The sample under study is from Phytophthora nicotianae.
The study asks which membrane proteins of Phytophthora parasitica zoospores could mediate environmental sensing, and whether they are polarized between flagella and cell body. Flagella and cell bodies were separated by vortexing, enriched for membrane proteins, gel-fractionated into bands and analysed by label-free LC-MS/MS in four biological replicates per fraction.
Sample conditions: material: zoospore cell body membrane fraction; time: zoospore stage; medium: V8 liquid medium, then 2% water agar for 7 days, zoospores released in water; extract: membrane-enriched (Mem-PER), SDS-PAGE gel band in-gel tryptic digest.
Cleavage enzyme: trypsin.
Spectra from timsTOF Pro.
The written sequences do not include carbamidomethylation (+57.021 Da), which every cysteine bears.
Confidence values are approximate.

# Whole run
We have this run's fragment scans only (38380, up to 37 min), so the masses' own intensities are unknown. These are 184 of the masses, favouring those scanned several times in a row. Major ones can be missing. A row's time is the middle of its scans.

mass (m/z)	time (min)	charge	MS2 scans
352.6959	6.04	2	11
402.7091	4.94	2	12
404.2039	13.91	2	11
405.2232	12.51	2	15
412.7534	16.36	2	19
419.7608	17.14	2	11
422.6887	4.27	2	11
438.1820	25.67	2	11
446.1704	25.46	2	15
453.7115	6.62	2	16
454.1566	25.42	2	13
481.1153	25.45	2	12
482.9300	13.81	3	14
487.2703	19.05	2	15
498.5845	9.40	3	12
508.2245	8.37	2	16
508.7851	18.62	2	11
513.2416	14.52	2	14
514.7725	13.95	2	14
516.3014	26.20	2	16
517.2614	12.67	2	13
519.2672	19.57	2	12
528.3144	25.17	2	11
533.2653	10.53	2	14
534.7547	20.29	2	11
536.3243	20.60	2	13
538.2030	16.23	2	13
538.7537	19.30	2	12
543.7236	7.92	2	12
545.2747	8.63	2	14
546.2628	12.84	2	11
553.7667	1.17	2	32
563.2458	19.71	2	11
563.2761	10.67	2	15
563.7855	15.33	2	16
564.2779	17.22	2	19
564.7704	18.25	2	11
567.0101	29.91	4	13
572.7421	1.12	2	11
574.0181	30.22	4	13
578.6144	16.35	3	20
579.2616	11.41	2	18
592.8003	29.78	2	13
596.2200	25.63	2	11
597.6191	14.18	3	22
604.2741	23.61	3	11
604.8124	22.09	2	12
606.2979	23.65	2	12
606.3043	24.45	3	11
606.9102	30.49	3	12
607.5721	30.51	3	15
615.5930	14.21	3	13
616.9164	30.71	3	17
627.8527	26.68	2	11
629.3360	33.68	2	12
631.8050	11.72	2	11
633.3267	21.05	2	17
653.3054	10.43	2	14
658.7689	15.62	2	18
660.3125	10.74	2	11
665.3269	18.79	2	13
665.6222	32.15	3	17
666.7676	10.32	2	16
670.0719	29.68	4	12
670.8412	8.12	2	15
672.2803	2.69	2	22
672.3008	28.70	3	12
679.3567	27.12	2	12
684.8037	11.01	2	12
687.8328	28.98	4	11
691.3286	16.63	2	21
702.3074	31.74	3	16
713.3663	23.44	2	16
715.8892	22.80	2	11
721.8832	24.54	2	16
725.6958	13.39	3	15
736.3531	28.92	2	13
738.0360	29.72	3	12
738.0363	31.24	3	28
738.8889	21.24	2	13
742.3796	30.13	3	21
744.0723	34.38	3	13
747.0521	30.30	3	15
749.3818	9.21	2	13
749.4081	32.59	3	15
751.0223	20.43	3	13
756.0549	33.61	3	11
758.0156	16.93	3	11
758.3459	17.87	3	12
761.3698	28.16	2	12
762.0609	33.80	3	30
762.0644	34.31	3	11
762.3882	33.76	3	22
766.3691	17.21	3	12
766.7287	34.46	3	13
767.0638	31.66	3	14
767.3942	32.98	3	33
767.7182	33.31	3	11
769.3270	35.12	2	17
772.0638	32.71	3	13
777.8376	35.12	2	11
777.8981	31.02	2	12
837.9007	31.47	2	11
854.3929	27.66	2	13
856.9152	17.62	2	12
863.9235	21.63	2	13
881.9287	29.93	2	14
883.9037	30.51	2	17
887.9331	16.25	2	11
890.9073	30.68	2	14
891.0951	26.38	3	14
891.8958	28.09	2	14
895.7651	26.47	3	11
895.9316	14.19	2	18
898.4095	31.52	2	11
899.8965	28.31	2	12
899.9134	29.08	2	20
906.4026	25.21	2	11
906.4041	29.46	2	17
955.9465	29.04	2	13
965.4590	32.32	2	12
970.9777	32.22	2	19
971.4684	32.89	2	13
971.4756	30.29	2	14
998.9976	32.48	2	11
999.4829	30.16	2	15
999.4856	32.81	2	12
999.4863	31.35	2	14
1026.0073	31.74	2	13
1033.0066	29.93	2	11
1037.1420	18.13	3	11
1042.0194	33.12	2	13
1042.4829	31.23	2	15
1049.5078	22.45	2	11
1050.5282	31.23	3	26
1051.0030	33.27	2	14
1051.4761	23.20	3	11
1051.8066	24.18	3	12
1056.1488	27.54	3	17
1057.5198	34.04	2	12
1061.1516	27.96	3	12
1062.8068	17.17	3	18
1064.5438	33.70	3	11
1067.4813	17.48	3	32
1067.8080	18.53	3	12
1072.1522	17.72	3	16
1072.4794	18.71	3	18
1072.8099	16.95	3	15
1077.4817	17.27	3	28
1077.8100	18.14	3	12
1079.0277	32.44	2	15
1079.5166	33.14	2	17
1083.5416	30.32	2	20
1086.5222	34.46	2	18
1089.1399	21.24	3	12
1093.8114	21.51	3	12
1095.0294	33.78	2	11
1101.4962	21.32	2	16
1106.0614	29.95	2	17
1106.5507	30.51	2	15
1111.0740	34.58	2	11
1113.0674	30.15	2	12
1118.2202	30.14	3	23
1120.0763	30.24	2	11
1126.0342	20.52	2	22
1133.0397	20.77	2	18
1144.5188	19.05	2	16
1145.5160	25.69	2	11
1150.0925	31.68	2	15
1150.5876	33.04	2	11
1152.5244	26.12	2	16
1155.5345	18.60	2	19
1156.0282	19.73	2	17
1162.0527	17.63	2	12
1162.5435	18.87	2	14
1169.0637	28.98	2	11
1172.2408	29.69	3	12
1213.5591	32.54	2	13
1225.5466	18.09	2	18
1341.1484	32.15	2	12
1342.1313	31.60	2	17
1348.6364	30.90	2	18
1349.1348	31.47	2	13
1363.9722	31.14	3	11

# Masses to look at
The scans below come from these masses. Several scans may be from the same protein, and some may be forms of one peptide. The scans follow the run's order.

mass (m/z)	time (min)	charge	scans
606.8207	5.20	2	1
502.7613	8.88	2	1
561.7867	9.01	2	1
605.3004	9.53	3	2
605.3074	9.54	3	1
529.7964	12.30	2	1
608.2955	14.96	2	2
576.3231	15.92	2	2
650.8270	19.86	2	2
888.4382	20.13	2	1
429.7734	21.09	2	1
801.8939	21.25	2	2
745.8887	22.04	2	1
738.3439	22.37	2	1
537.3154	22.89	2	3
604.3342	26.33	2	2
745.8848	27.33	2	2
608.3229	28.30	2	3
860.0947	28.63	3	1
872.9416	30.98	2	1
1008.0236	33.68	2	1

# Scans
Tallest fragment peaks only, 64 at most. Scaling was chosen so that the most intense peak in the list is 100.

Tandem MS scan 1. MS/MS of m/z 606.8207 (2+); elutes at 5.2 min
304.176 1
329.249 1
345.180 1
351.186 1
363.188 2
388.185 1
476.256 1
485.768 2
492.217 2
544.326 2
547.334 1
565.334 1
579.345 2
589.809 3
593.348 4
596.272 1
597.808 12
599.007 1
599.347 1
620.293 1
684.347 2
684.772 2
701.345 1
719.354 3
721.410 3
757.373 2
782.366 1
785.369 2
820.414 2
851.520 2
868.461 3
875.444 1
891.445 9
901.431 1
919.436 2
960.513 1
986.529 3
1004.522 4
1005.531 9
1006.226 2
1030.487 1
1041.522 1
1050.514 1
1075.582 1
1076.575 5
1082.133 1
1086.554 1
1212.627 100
Peak labels: 363.188 = y3; 620.293 = y5; 719.354 = y6; 820.414 = y7; 891.445 = y8; 1004.522 = y9; 1075.582 = y10; 593.348 = b6; 721.410 = b7; 345.180 = y3-H2O; 701.345 = y6-H2O; 351.186 = y6-H2O 2+; 986.529 = y9-H2O; 304.176 = b3-H2O; 476.256 = b5-H2O; 597.808 = prec-H2O 2+; 1212.627 = prec
Suggested sequence: HALATVQESEK (confidence 0.99)
Source protein: Uncharacterized protein (L914_05647, W2H5L1)

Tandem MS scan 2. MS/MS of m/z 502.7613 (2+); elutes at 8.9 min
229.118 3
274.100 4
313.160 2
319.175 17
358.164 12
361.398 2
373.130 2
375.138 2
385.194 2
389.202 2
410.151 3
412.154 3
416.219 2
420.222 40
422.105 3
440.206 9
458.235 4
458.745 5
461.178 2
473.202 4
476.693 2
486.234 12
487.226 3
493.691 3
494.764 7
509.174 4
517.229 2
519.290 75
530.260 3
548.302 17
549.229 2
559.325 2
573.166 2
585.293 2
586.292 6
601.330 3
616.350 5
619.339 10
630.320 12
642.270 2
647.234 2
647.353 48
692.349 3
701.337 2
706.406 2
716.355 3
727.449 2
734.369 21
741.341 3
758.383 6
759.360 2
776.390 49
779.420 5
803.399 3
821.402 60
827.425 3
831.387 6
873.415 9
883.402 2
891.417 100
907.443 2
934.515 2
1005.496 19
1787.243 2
Peak labels: 319.175 = y3; 420.222 = y4; 519.290 = y5; 647.353 = y6; 776.390 = y7; 891.417 = y8; 229.118 = b2; 358.164 = b3; 585.293 = b5; 630.320 = y6-NH3; 758.383 = y7-H2O; 759.360 = y7-NH3; 873.415 = y8-H2O; 416.219 = int QVTS
Suggested sequence: IDEQVTSGR (confidence 0.90)
Source protein: 40S ribosomal protein S8 (AM587_10011811, W2L8F2)

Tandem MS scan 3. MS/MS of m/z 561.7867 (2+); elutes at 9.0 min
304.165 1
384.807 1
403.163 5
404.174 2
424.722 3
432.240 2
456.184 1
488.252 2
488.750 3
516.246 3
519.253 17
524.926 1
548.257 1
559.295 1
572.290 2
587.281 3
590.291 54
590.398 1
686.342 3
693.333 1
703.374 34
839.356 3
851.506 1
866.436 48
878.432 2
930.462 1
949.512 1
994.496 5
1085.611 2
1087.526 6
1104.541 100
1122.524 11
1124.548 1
Peak labels: 304.165 = y2; 519.253 = y4; 590.291 = y5; 703.374 = y6; 866.436 = y7; 994.496 = y8; 686.342 = y6-NH3; 424.722 = y7-H2O 2+; 488.750 = y8-H2O 2+; 403.163 = b3-NH3; 516.246 = b4-NH3; 587.281 = b5-NH3
Suggested sequence: QQYLASQER (confidence 0.90)
Source protein: Uncharacterized protein (L914_05647, W2H5L1)

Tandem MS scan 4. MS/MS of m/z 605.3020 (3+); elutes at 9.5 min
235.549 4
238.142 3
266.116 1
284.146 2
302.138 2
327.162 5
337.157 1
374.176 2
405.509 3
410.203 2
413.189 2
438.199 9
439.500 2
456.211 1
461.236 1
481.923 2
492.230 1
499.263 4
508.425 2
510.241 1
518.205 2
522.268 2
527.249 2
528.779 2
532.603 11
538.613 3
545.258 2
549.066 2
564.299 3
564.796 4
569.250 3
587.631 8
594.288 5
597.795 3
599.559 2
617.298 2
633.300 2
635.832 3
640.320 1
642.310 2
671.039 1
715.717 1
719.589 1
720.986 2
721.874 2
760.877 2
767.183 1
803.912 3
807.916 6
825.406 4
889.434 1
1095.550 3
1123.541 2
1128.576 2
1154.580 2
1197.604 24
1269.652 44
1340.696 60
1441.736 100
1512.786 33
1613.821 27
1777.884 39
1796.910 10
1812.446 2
Peak labels: 461.236 = y4; 528.779 = y9 2+; 564.299 = y10 2+; 1269.652 = y12; 1340.696 = y13; 1441.736 = y14; 1512.786 = y15; 1613.821 = y16; 538.613 = y16 3+; 302.138 = b3; 545.258 = b6; 456.211 = b5-H2O; 527.249 = b6-H2O; 760.877 = b16-H2O 2+; 825.406 = b17-H2O 2+
Suggested sequence: EATATAAAAQRPVDNAEK (confidence 0.90)
Source protein: Uncharacterized protein (L914_05647, W2H5L1)

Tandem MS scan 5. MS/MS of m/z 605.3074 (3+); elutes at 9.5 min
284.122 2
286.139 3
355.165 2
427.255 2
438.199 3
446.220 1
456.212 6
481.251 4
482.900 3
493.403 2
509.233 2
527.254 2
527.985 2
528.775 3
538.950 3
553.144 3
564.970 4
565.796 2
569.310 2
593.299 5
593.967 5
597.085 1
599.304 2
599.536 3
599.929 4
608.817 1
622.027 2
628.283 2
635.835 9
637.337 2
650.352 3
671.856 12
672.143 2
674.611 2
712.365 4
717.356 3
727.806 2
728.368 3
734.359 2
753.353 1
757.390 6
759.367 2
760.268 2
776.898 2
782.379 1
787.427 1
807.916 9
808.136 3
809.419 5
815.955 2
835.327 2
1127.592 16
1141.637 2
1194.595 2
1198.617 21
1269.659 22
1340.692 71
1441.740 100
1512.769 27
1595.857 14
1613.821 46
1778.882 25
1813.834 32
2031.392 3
The same precursor as scan 4 and at about the same time. Recurring here: that scan's y9 2+, y12, y13, y14, y15 and y16.
Peak labels: 528.775 = y9 2+; 1198.617 = y11; 1269.659 = y12; 1340.692 = y13; 1441.740 = y14; 1512.769 = y15; 1613.821 = y16; 734.359 = b15 2+; 712.365 = y14-H2O 2+; 284.122 = b3-H2O; 355.165 = b4-H2O; 456.212 = b5-H2O; 599.304 = prec-H2O 3+
Suggested sequence: EATATAAAAQRPVDNAEK (confidence 0.99)
Source protein: Uncharacterized protein (L914_05647, W2H5L1)

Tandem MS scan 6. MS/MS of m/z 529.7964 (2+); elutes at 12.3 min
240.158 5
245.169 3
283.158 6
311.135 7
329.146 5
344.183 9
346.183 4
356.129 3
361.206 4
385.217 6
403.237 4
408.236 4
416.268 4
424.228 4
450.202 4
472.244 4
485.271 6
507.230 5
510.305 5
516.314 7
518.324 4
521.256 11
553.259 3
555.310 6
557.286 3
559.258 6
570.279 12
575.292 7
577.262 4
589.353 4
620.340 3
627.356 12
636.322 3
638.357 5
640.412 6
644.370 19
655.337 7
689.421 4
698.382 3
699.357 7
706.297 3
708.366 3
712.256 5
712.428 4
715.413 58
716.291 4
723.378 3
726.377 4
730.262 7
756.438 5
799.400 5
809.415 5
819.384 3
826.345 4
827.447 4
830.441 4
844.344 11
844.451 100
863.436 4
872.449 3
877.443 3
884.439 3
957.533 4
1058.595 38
Peak labels: 403.237 = y3; 516.314 = y4; 644.370 = y5; 715.413 = y6; 844.451 = y7; 957.533 = y8; 344.183 = b3; 385.217 = y3-H2O; 627.356 = y5-NH3; 698.382 = y6-NH3; 638.357 = b6-H2O; 311.135 = int EAQ-H2O; 329.146 = int EAQ
Suggested sequence: TLEAQLQQK (confidence 0.99)
Source protein: Uncharacterized protein (L914_05647, W2H5L1)

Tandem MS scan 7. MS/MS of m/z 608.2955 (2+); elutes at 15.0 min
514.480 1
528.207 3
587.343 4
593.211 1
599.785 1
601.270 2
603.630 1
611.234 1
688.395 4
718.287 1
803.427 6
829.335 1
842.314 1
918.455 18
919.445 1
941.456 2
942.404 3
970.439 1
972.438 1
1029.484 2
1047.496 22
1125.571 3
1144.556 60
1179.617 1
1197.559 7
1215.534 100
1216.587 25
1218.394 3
Peak labels: 587.343 = y5; 688.395 = y6; 803.427 = y7; 918.455 = y8; 1047.496 = y9; 1144.556 = y10; 829.335 = b8; 942.404 = b9; 1029.484 = y9-H2O; 611.234 = b6-H2O; 599.785 = prec-NH3 2+
Suggested sequence: APEDDTAEIVR (confidence 0.99)
Source protein: Uncharacterized protein (L914_05647, W2H5L1)

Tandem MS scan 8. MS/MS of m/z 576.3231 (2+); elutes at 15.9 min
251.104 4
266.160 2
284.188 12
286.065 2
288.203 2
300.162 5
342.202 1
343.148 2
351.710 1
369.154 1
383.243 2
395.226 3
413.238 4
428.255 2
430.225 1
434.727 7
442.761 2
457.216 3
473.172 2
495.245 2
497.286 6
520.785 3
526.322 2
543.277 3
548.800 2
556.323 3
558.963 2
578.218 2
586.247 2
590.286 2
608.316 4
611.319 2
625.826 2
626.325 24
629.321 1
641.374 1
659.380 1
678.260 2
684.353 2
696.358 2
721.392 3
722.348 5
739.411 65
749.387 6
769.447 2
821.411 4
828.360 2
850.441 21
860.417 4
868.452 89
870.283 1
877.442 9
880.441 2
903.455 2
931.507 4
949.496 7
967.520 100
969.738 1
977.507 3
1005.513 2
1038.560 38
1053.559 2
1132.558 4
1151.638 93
Peak labels: 383.243 = y3; 497.286 = y4; 626.325 = y5; 739.411 = y6; 868.452 = y7; 434.727 = y7 2+; 967.520 = y8; 1038.560 = y9; 413.238 = b4; 526.322 = b5; 266.160 = y2-H2O; 608.316 = y5-H2O; 721.392 = y6-H2O; 850.441 = y7-H2O; 949.496 = y8-H2O; 395.226 = b4-H2O; 1151.638 = prec; 342.202 = int VEL
Suggested sequence: LAVELENVHK (confidence 0.99)
Source protein: Uncharacterized protein (L914_05647, W2H5L1)

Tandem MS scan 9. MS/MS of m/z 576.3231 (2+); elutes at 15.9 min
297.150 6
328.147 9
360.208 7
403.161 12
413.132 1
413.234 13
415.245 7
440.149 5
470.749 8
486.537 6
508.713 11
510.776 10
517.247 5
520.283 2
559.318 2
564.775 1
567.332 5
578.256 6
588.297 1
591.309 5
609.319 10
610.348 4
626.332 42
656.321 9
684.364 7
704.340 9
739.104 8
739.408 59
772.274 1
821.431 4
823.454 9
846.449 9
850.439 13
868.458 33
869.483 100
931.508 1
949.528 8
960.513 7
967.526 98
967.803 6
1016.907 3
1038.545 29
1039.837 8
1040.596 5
Same precursor as scan 8 and at about the same time. The peaks in common include that scan's b4, y5, y6, y7, y8 and y9.
Peak labels: 626.332 = y5; 739.408 = y6; 868.458 = y7; 967.526 = y8; 1038.545 = y9; 413.234 = b4; 850.439 = y7-H2O; 949.528 = y8-H2O; 510.776 = y9-H2O 2+
Suggested sequence: LAVELENVHK (confidence 0.85); else other (confidence 0.15)
Source protein: Uncharacterized protein (L914_05647, W2H5L1)

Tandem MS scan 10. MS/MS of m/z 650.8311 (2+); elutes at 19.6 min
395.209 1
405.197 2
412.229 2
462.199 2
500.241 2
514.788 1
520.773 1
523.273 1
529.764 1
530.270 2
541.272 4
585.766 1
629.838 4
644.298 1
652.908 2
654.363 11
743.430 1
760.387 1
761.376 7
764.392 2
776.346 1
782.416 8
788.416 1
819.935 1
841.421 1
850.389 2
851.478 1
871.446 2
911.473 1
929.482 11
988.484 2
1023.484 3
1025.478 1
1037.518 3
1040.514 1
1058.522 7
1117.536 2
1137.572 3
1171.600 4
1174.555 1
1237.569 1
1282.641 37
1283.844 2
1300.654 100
Peak labels: 412.229 = y3; 541.272 = y4; 654.363 = y5; 782.416 = y6; 929.482 = y7; 1058.522 = y8; 529.764 = y8 2+; 1171.600 = y9; 760.387 = b6; 395.209 = y3-NH3; 764.392 = y6-H2O; 911.473 = y7-H2O; 1040.514 = y8-H2O; 1300.654 = prec
Suggested sequence: ELEFQLEQHK (confidence 0.99)
Source protein: Uncharacterized protein (L914_05647, W2H5L1)

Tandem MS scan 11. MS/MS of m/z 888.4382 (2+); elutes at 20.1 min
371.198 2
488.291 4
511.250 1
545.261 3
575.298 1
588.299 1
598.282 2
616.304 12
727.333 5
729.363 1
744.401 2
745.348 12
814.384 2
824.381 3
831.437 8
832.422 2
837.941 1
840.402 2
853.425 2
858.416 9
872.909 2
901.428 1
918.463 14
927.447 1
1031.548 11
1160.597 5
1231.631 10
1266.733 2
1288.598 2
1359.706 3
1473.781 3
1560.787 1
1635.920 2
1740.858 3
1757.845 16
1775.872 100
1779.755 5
Peak labels: 488.291 = y4; 744.401 = y6; 831.437 = y7; 918.463 = y8; 1031.548 = y9; 1160.597 = y10; 1231.631 = y11; 1359.706 = y12; 545.261 = b5; 616.304 = b6; 745.348 = b7; 858.416 = b8; 1288.598 = b12; 901.428 = y8-NH3; 598.282 = b6-H2O; 727.333 = b7-H2O; 840.402 = b8-H2O; 927.447 = b9-H2O; 588.299 = a6
Suggested sequence: ESSLQAELSSQQNQVK (confidence 0.99)
Source protein: Uncharacterized protein (L914_05647, W2H5L1)

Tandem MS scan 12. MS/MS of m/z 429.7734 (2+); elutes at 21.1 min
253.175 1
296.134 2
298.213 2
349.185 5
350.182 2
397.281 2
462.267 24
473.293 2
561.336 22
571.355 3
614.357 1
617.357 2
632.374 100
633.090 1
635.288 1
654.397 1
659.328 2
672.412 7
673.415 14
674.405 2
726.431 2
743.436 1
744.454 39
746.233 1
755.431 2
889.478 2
Peak labels: 349.185 = y3; 462.267 = y4; 561.336 = y5; 632.374 = y6; 298.213 = b3; 397.281 = b4; 614.357 = y6-H2O
Suggested sequence: LLAVISSR (confidence 0.99)
Source protein: 40S ribosomal protein S8 (AM587_10011811, W2L8F2)

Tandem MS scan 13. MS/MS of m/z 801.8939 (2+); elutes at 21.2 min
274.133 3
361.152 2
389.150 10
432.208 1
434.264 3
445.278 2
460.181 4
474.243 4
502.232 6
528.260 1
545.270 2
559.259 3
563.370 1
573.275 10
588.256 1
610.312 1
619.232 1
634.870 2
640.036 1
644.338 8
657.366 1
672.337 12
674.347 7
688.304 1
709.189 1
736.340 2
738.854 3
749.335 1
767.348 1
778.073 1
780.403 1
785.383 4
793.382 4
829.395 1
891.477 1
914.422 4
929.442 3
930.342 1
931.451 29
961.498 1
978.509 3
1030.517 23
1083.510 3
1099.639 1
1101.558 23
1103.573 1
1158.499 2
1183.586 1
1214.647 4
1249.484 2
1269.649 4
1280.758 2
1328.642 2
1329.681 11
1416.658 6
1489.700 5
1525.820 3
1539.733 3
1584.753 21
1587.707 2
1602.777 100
Peak labels: 445.278 = y4; 674.347 = y6; 931.451 = y8; 1030.517 = y9; 1101.558 = y10; 1214.647 = y11; 1329.681 = y12; 1489.700 = y13; 389.150 = b3; 502.232 = b4; 573.275 = b5; 672.337 = b6; 929.442 = b8; 1158.499 = b10; 785.383 = y7-NH3; 914.422 = y8-NH3; 736.340 = y13-H2O 2+; 361.152 = a3; 474.243 = a4; 793.382 = prec-NH3 2+; 1602.777 = prec
Suggested sequence: LCDIAVEQNDANLK (confidence 0.99)
Source protein: Uncharacterized protein (L914_05647, W2H5L1)

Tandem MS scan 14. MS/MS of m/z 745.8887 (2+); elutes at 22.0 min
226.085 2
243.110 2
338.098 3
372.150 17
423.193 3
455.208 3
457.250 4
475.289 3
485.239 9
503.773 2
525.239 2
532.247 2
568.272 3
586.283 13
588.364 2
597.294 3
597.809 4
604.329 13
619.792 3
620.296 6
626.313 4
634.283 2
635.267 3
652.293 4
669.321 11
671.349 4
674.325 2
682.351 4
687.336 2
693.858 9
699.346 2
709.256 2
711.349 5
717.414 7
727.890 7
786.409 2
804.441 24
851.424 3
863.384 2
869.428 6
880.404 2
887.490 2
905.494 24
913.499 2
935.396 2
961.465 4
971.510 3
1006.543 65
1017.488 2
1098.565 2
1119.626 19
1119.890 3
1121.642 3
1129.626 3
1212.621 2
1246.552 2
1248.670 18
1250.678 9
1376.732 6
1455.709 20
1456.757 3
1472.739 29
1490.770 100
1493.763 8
Peak labels: 475.289 = y4; 604.329 = y5; 717.414 = y6; 804.441 = y7; 905.494 = y8; 1006.543 = y9; 503.773 = y9 2+; 1119.626 = y10; 1248.670 = y11; 1376.732 = y12; 243.110 = b2; 372.150 = b3; 485.239 = b4; 586.283 = b5; 687.336 = b6; 887.490 = y8-H2O; 226.085 = b2-NH3; 568.272 = b5-H2O; 669.321 = b6-H2O; 869.428 = b8-H2O; 1212.621 = b11-H2O; 1490.770 = prec
Suggested sequence: NQELTTSIETINK (confidence 0.99)
Source protein: Uncharacterized protein (L914_05647, W2H5L1)

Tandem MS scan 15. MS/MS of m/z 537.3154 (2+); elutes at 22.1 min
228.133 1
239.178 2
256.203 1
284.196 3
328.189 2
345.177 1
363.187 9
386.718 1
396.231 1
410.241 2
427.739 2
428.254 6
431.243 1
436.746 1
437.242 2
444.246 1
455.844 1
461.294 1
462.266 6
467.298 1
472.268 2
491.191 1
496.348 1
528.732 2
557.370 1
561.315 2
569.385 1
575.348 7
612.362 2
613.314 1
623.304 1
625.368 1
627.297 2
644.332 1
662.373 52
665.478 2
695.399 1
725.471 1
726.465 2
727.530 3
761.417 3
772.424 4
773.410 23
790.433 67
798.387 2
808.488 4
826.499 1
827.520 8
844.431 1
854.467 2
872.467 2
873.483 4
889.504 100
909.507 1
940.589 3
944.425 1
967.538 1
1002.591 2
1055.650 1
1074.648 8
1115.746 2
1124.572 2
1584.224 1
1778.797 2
Peak labels: 363.187 = y3; 575.348 = y5; 662.373 = y6; 790.433 = y7; 889.504 = y8; 1002.591 = y9; 284.196 = b3; 612.362 = b6; 345.177 = y3-H2O; 444.246 = y4-H2O; 772.424 = y7-H2O; 773.410 = y7-NH3; 386.718 = y7-H2O 2+; 872.467 = y8-NH3; 436.746 = y8-NH3 2+; 909.507 = b9-H2O; 256.203 = a3; 228.133 = int VQ; 428.254 = int LVQS
Suggested sequence: ALVQSLVSEK (confidence 0.99)
Source protein: Uncharacterized protein (L914_05647, W2H5L1)

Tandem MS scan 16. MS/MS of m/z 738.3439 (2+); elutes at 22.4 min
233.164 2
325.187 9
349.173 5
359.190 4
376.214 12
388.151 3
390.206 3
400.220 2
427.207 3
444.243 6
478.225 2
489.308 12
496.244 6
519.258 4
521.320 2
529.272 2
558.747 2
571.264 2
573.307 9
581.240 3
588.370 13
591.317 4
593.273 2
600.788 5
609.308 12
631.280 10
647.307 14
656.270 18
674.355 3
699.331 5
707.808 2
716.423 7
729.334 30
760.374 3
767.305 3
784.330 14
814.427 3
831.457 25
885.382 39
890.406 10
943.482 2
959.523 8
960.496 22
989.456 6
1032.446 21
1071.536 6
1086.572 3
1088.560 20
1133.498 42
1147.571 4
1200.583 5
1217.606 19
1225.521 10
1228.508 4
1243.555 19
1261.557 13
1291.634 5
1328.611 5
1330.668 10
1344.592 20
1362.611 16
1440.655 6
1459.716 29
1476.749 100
Peak labels: 349.173 = y3; 496.244 = y4; 656.270 = y5; 784.330 = y6; 885.382 = y7; 1032.446 = y8; 1133.498 = y9; 1261.557 = y10; 631.280 = y10 2+; 1362.611 = y11; 444.243 = b4; 591.317 = b5; 478.225 = y4-H2O; 767.305 = y6-NH3; 558.747 = y9-NH3 2+; 1243.555 = y10-H2O; 1344.592 = y11-H2O; 325.187 = b3-H2O; 573.307 = b5-H2O; 674.355 = b6-H2O; 729.334 = prec-H2O 2+
Suggested sequence: LTQTFTQCFSDK (confidence 0.99)
Source protein: Uncharacterized protein (L914_05647, W2H5L1)
Further peaks fit a co-eluting peptide: FLEQQNQVLETK/2 at m/z 738.89, with 390.206 = b3; 831.457 = y7; 959.523 = y8; 1330.668 = b11

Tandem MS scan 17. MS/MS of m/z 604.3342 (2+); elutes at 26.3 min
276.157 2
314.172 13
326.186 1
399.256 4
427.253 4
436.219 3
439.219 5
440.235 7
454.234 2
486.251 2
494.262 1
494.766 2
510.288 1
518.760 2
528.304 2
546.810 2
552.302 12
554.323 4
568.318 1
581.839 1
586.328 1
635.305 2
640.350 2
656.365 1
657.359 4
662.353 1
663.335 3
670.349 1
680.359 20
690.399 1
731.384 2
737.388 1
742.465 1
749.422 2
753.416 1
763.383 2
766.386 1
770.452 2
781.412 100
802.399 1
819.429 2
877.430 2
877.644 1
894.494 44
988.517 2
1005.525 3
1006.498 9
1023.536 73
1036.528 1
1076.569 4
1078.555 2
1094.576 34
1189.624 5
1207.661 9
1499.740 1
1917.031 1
Peak labels: 276.157 = y2; 439.219 = y3; 552.302 = y4; 680.359 = y5; 781.412 = y6; 894.494 = y7; 1023.536 = y8; 1094.576 = y9; 314.172 = b3; 427.253 = b4; 528.304 = b5; 656.365 = b6; 662.353 = y5-H2O; 663.335 = y5-NH3; 1005.525 = y8-H2O; 1076.569 = y9-H2O; 510.288 = b5-H2O; 1207.661 = prec
Suggested sequence: LAEITQLYEK (confidence 0.99)
Source protein: Uncharacterized protein (L914_05647, W2H5L1)

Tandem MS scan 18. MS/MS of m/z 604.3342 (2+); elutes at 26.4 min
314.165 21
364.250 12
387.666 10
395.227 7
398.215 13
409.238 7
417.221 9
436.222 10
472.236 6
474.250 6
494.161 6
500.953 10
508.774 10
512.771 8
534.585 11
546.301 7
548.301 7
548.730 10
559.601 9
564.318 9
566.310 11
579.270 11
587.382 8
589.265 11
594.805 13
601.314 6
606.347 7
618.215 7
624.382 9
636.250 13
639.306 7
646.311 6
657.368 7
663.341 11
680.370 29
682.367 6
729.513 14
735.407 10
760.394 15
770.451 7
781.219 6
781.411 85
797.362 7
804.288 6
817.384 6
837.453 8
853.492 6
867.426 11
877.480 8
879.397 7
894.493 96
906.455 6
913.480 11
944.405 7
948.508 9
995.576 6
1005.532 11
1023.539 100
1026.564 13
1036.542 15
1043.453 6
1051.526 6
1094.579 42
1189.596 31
The same precursor as scan 17 and at about the same time. Shared peaks include that scan's b3, y5, y6, y7, y8 and y9.
Peak labels: 680.370 = y5; 781.411 = y6; 894.493 = y7; 1023.539 = y8; 1094.579 = y9; 314.165 = b3; 663.341 = y5-NH3; 877.480 = y7-NH3; 1005.532 = y8-H2O; 409.238 = b4-H2O
Suggested sequence: LAEITQLYEK (confidence 0.99)
Source protein: Uncharacterized protein (L914_05647, W2H5L1)

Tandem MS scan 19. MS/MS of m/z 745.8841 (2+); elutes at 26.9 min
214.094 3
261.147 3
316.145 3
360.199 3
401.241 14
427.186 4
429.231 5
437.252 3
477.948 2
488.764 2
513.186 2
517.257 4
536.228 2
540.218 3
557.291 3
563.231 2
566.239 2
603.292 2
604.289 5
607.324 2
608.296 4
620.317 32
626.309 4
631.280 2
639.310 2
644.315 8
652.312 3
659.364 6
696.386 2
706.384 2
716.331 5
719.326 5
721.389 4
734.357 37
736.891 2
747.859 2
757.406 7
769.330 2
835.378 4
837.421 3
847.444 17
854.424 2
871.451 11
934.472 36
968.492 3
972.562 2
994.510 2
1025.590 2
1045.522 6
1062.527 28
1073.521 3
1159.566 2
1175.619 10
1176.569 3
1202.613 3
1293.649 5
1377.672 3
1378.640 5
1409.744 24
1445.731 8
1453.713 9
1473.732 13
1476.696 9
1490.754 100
Peak labels: 360.199 = y4; 620.317 = y6; 734.357 = y7; 847.444 = y8; 934.472 = y9; 1062.527 = y10; 1175.619 = y11; 1377.672 = y13; 316.145 = b3; 429.231 = b4; 557.291 = b5; 644.315 = b6; 757.406 = b7; 871.451 = b8; 968.492 = b9; 1202.613 = b11; 603.292 = y6-NH3; 1045.522 = y10-NH3; 626.309 = b6-H2O; 854.424 = b8-NH3; 401.241 = a4; 736.891 = prec-H2O 2+; 1490.754 = prec
Suggested sequence: LSDIQSLNPYAGGR (confidence 0.99)
Source protein: Replication protein A subunit (L915_06623, W2H473)

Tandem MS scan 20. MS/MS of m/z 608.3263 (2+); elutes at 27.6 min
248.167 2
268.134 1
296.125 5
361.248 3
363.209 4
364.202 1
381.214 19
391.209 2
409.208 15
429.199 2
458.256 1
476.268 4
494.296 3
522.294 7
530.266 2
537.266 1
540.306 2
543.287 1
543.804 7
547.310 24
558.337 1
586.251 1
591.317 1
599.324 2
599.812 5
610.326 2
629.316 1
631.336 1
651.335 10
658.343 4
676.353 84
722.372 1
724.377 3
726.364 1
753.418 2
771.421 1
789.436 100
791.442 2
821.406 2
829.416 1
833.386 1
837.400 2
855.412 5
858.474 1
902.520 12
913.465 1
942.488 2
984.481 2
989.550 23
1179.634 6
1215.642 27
Peak labels: 361.248 = y3; 476.268 = y4; 547.310 = y5; 676.353 = y6; 789.436 = y7; 902.520 = y8; 989.550 = y9; 543.804 = y10 2+; 540.306 = b5; 855.412 = b8; 458.256 = y4-H2O; 658.343 = y6-H2O; 771.421 = y7-H2O; 296.125 = b3-H2O; 409.208 = b4-H2O; 522.294 = b5-H2O; 651.335 = b6-H2O; 722.372 = b7-H2O; 837.400 = b8-H2O; 599.324 = prec-H2O 2+; 599.812 = prec-NH3 2+; 1215.642 = prec; 429.199 = int LEAD
Suggested sequence: EPSLLEADITK (confidence 0.99)
Source protein: Uncharacterized protein (L914_05647, W2H5L1)

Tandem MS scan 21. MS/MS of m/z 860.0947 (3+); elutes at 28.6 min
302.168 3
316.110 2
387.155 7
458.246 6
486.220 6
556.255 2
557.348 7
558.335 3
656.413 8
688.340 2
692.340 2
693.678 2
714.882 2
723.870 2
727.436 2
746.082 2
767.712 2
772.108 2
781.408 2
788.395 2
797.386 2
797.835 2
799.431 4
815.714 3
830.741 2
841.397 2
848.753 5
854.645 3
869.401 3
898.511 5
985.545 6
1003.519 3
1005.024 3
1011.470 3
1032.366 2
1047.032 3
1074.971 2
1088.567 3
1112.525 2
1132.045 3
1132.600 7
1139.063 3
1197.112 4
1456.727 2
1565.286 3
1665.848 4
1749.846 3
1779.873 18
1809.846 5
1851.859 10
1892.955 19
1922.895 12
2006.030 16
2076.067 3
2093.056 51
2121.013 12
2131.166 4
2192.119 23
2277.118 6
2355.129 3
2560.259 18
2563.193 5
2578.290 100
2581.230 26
Peak labels: 302.168 = y3; 557.348 = y5; 656.413 = y6; 727.436 = y7; 898.511 = y9; 985.545 = y10; 1456.727 = y15; 1779.873 = y18; 1892.955 = y19; 2006.030 = y20; 1003.519 = y20 2+; 2093.056 = y21; 1047.032 = y21 2+; 2192.119 = y22; 316.110 = b3; 387.155 = b4; 486.220 = b5; 799.431 = b8; 797.386 = b16 2+; 869.401 = b18 2+; 1851.859 = b19; 1922.895 = b20; 1011.470 = b21 2+; 2121.013 = b22; 2277.118 = b23; 1139.063 = b23 2+; 788.395 = y16-H2O 2+; 2076.067 = y21-NH3; 781.408 = b8-H2O; 2578.290 = prec
Suggested sequence: ADEAVSLLDAHGPTSESGNAVVRPVS (confidence 0.99)
Source protein: Uncharacterized protein (L914_05647, W2H5L1)

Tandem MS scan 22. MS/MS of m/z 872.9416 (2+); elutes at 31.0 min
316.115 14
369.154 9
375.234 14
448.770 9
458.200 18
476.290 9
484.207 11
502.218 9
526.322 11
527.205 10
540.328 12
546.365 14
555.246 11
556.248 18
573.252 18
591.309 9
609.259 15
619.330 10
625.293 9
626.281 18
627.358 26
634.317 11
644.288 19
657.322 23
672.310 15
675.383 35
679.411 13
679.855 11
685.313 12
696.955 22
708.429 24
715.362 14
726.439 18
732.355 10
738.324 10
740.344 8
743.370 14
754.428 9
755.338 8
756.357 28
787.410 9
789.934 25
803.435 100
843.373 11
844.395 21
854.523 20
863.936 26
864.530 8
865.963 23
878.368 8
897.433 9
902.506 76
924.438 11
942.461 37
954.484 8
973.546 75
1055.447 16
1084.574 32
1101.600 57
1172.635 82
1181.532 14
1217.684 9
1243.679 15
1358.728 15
Peak labels: 375.234 = y3; 476.290 = y4; 675.383 = y6; 803.435 = y7; 902.506 = y8; 973.546 = y9; 1101.600 = y10; 1172.635 = y11; 1243.679 = y12; 1358.728 = y13; 679.855 = y13 2+; 715.362 = y14 2+; 502.218 = b5; 573.252 = b6; 644.288 = b7; 843.373 = b9; 942.461 = b10; 1084.574 = y10-NH3; 484.207 = b5-H2O; 555.246 = b6-H2O; 626.281 = b7-H2O; 924.438 = b10-H2O; 1181.532 = b12-NH3; 863.936 = prec-H2O 2+; 316.115 = int EAD
Suggested sequence: SVEADAAQAVQQATSLR (confidence 0.99)
Source protein: Uncharacterized protein (L914_05647, W2H5L1)

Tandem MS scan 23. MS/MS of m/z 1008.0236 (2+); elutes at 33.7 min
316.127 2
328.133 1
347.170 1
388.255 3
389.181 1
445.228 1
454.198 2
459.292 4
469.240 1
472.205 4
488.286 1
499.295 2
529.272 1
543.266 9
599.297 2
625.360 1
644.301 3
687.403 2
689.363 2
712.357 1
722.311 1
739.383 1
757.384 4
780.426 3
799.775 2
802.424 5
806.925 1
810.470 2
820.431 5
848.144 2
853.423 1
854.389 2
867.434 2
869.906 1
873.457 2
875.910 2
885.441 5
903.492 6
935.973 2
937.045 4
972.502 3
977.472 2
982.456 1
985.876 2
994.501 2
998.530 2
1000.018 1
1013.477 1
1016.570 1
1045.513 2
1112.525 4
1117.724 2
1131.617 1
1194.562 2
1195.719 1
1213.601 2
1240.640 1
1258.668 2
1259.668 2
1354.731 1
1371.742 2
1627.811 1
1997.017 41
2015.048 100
Peak labels: 388.255 = y3; 459.292 = y4; 687.403 = y6; 802.424 = y7; 903.492 = y8; 1016.570 = y9; 1258.668 = y11; 1371.742 = y12; 972.502 = y18 2+; 644.301 = b7; 757.384 = b8; 885.441 = b9; 1213.601 = b12; 1627.811 = b16; 1240.640 = y11-H2O; 1354.731 = y12-NH3; 820.431 = y15-H2O 2+; 454.198 = b5-H2O; 739.383 = b8-H2O; 867.434 = b9-H2O; 982.456 = b10-NH3; 2015.048 = prec; 1259.668 = y11 isotope
Suggested sequence: AAQSNATIQNLTDEVAQLK (confidence 0.99)
Source protein: Uncharacterized protein (L914_05647, W2H5L1)

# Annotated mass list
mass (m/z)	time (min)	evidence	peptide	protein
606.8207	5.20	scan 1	HALATVQESEK	Uncharacterized protein (W2H5L1)
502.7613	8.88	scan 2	IDEQVTSGR	40S ribosomal protein S8 (W2L8F2)
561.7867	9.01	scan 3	QQYLASQER	Uncharacterized protein (W2H5L1)
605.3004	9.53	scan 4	EATATAAAAQRPVDNAEK	Uncharacterized protein (W2H5L1)
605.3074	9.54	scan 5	EATATAAAAQRPVDNAEK	Uncharacterized protein (W2H5L1)
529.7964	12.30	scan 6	TLEAQLQQK	Uncharacterized protein (W2H5L1)
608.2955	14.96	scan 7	APEDDTAEIVR	Uncharacterized protein (W2H5L1)
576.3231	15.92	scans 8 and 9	LAVELENVHK	Uncharacterized protein (W2H5L1)
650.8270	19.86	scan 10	ELEFQLEQHK	Uncharacterized protein (W2H5L1)
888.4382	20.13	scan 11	ESSLQAELSSQQNQVK	Uncharacterized protein (W2H5L1)
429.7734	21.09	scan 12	LLAVISSR	40S ribosomal protein S8 (W2L8F2)
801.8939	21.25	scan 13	LCDIAVEQNDANLK	Uncharacterized protein (W2H5L1)
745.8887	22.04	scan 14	NQELTTSIETINK	Uncharacterized protein (W2H5L1)
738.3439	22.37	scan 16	LTQTFTQCFSDK	Uncharacterized protein (W2H5L1)
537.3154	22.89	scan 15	ALVQSLVSEK	Uncharacterized protein (W2H5L1)
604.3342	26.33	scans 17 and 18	LAEITQLYEK	Uncharacterized protein (W2H5L1)
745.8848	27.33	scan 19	LSDIQSLNPYAGGR	Replication protein A subunit (W2H473)
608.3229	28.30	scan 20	EPSLLEADITK	Uncharacterized protein (W2H5L1)
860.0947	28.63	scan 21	ADEAVSLLDAHGPTSESGNAVVRPVS	Uncharacterized protein (W2H5L1)
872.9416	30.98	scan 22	SVEADAAQAVQQATSLR	Uncharacterized protein (W2H5L1)
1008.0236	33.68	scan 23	AAQSNATIQNLTDEVAQLK	Uncharacterized protein (W2H5L1)

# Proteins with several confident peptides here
- Scans 1, 3, 4, 5, 6, 7, 8, 9, 10, 11, 13, 14, 15, 16, 17, 18, 20, 21, 22 and 23: 17 peptides of Uncharacterized protein (L914_05647, W2H5L1). These scans cover residues 61-78, 123-131, 192-208, 236-262, 265-274, 344-353, 380-388, 473-485, 496-505, 548-577, 609-618, 666-676, 719-732, 739-750 and 758-783 of its 783 residues.
- Scans 2 and 12: 2 peptides of 40S ribosomal protein S8 (AM587_10011811, W2L8F2). These scans cover residues 158-174 of its 205 residues.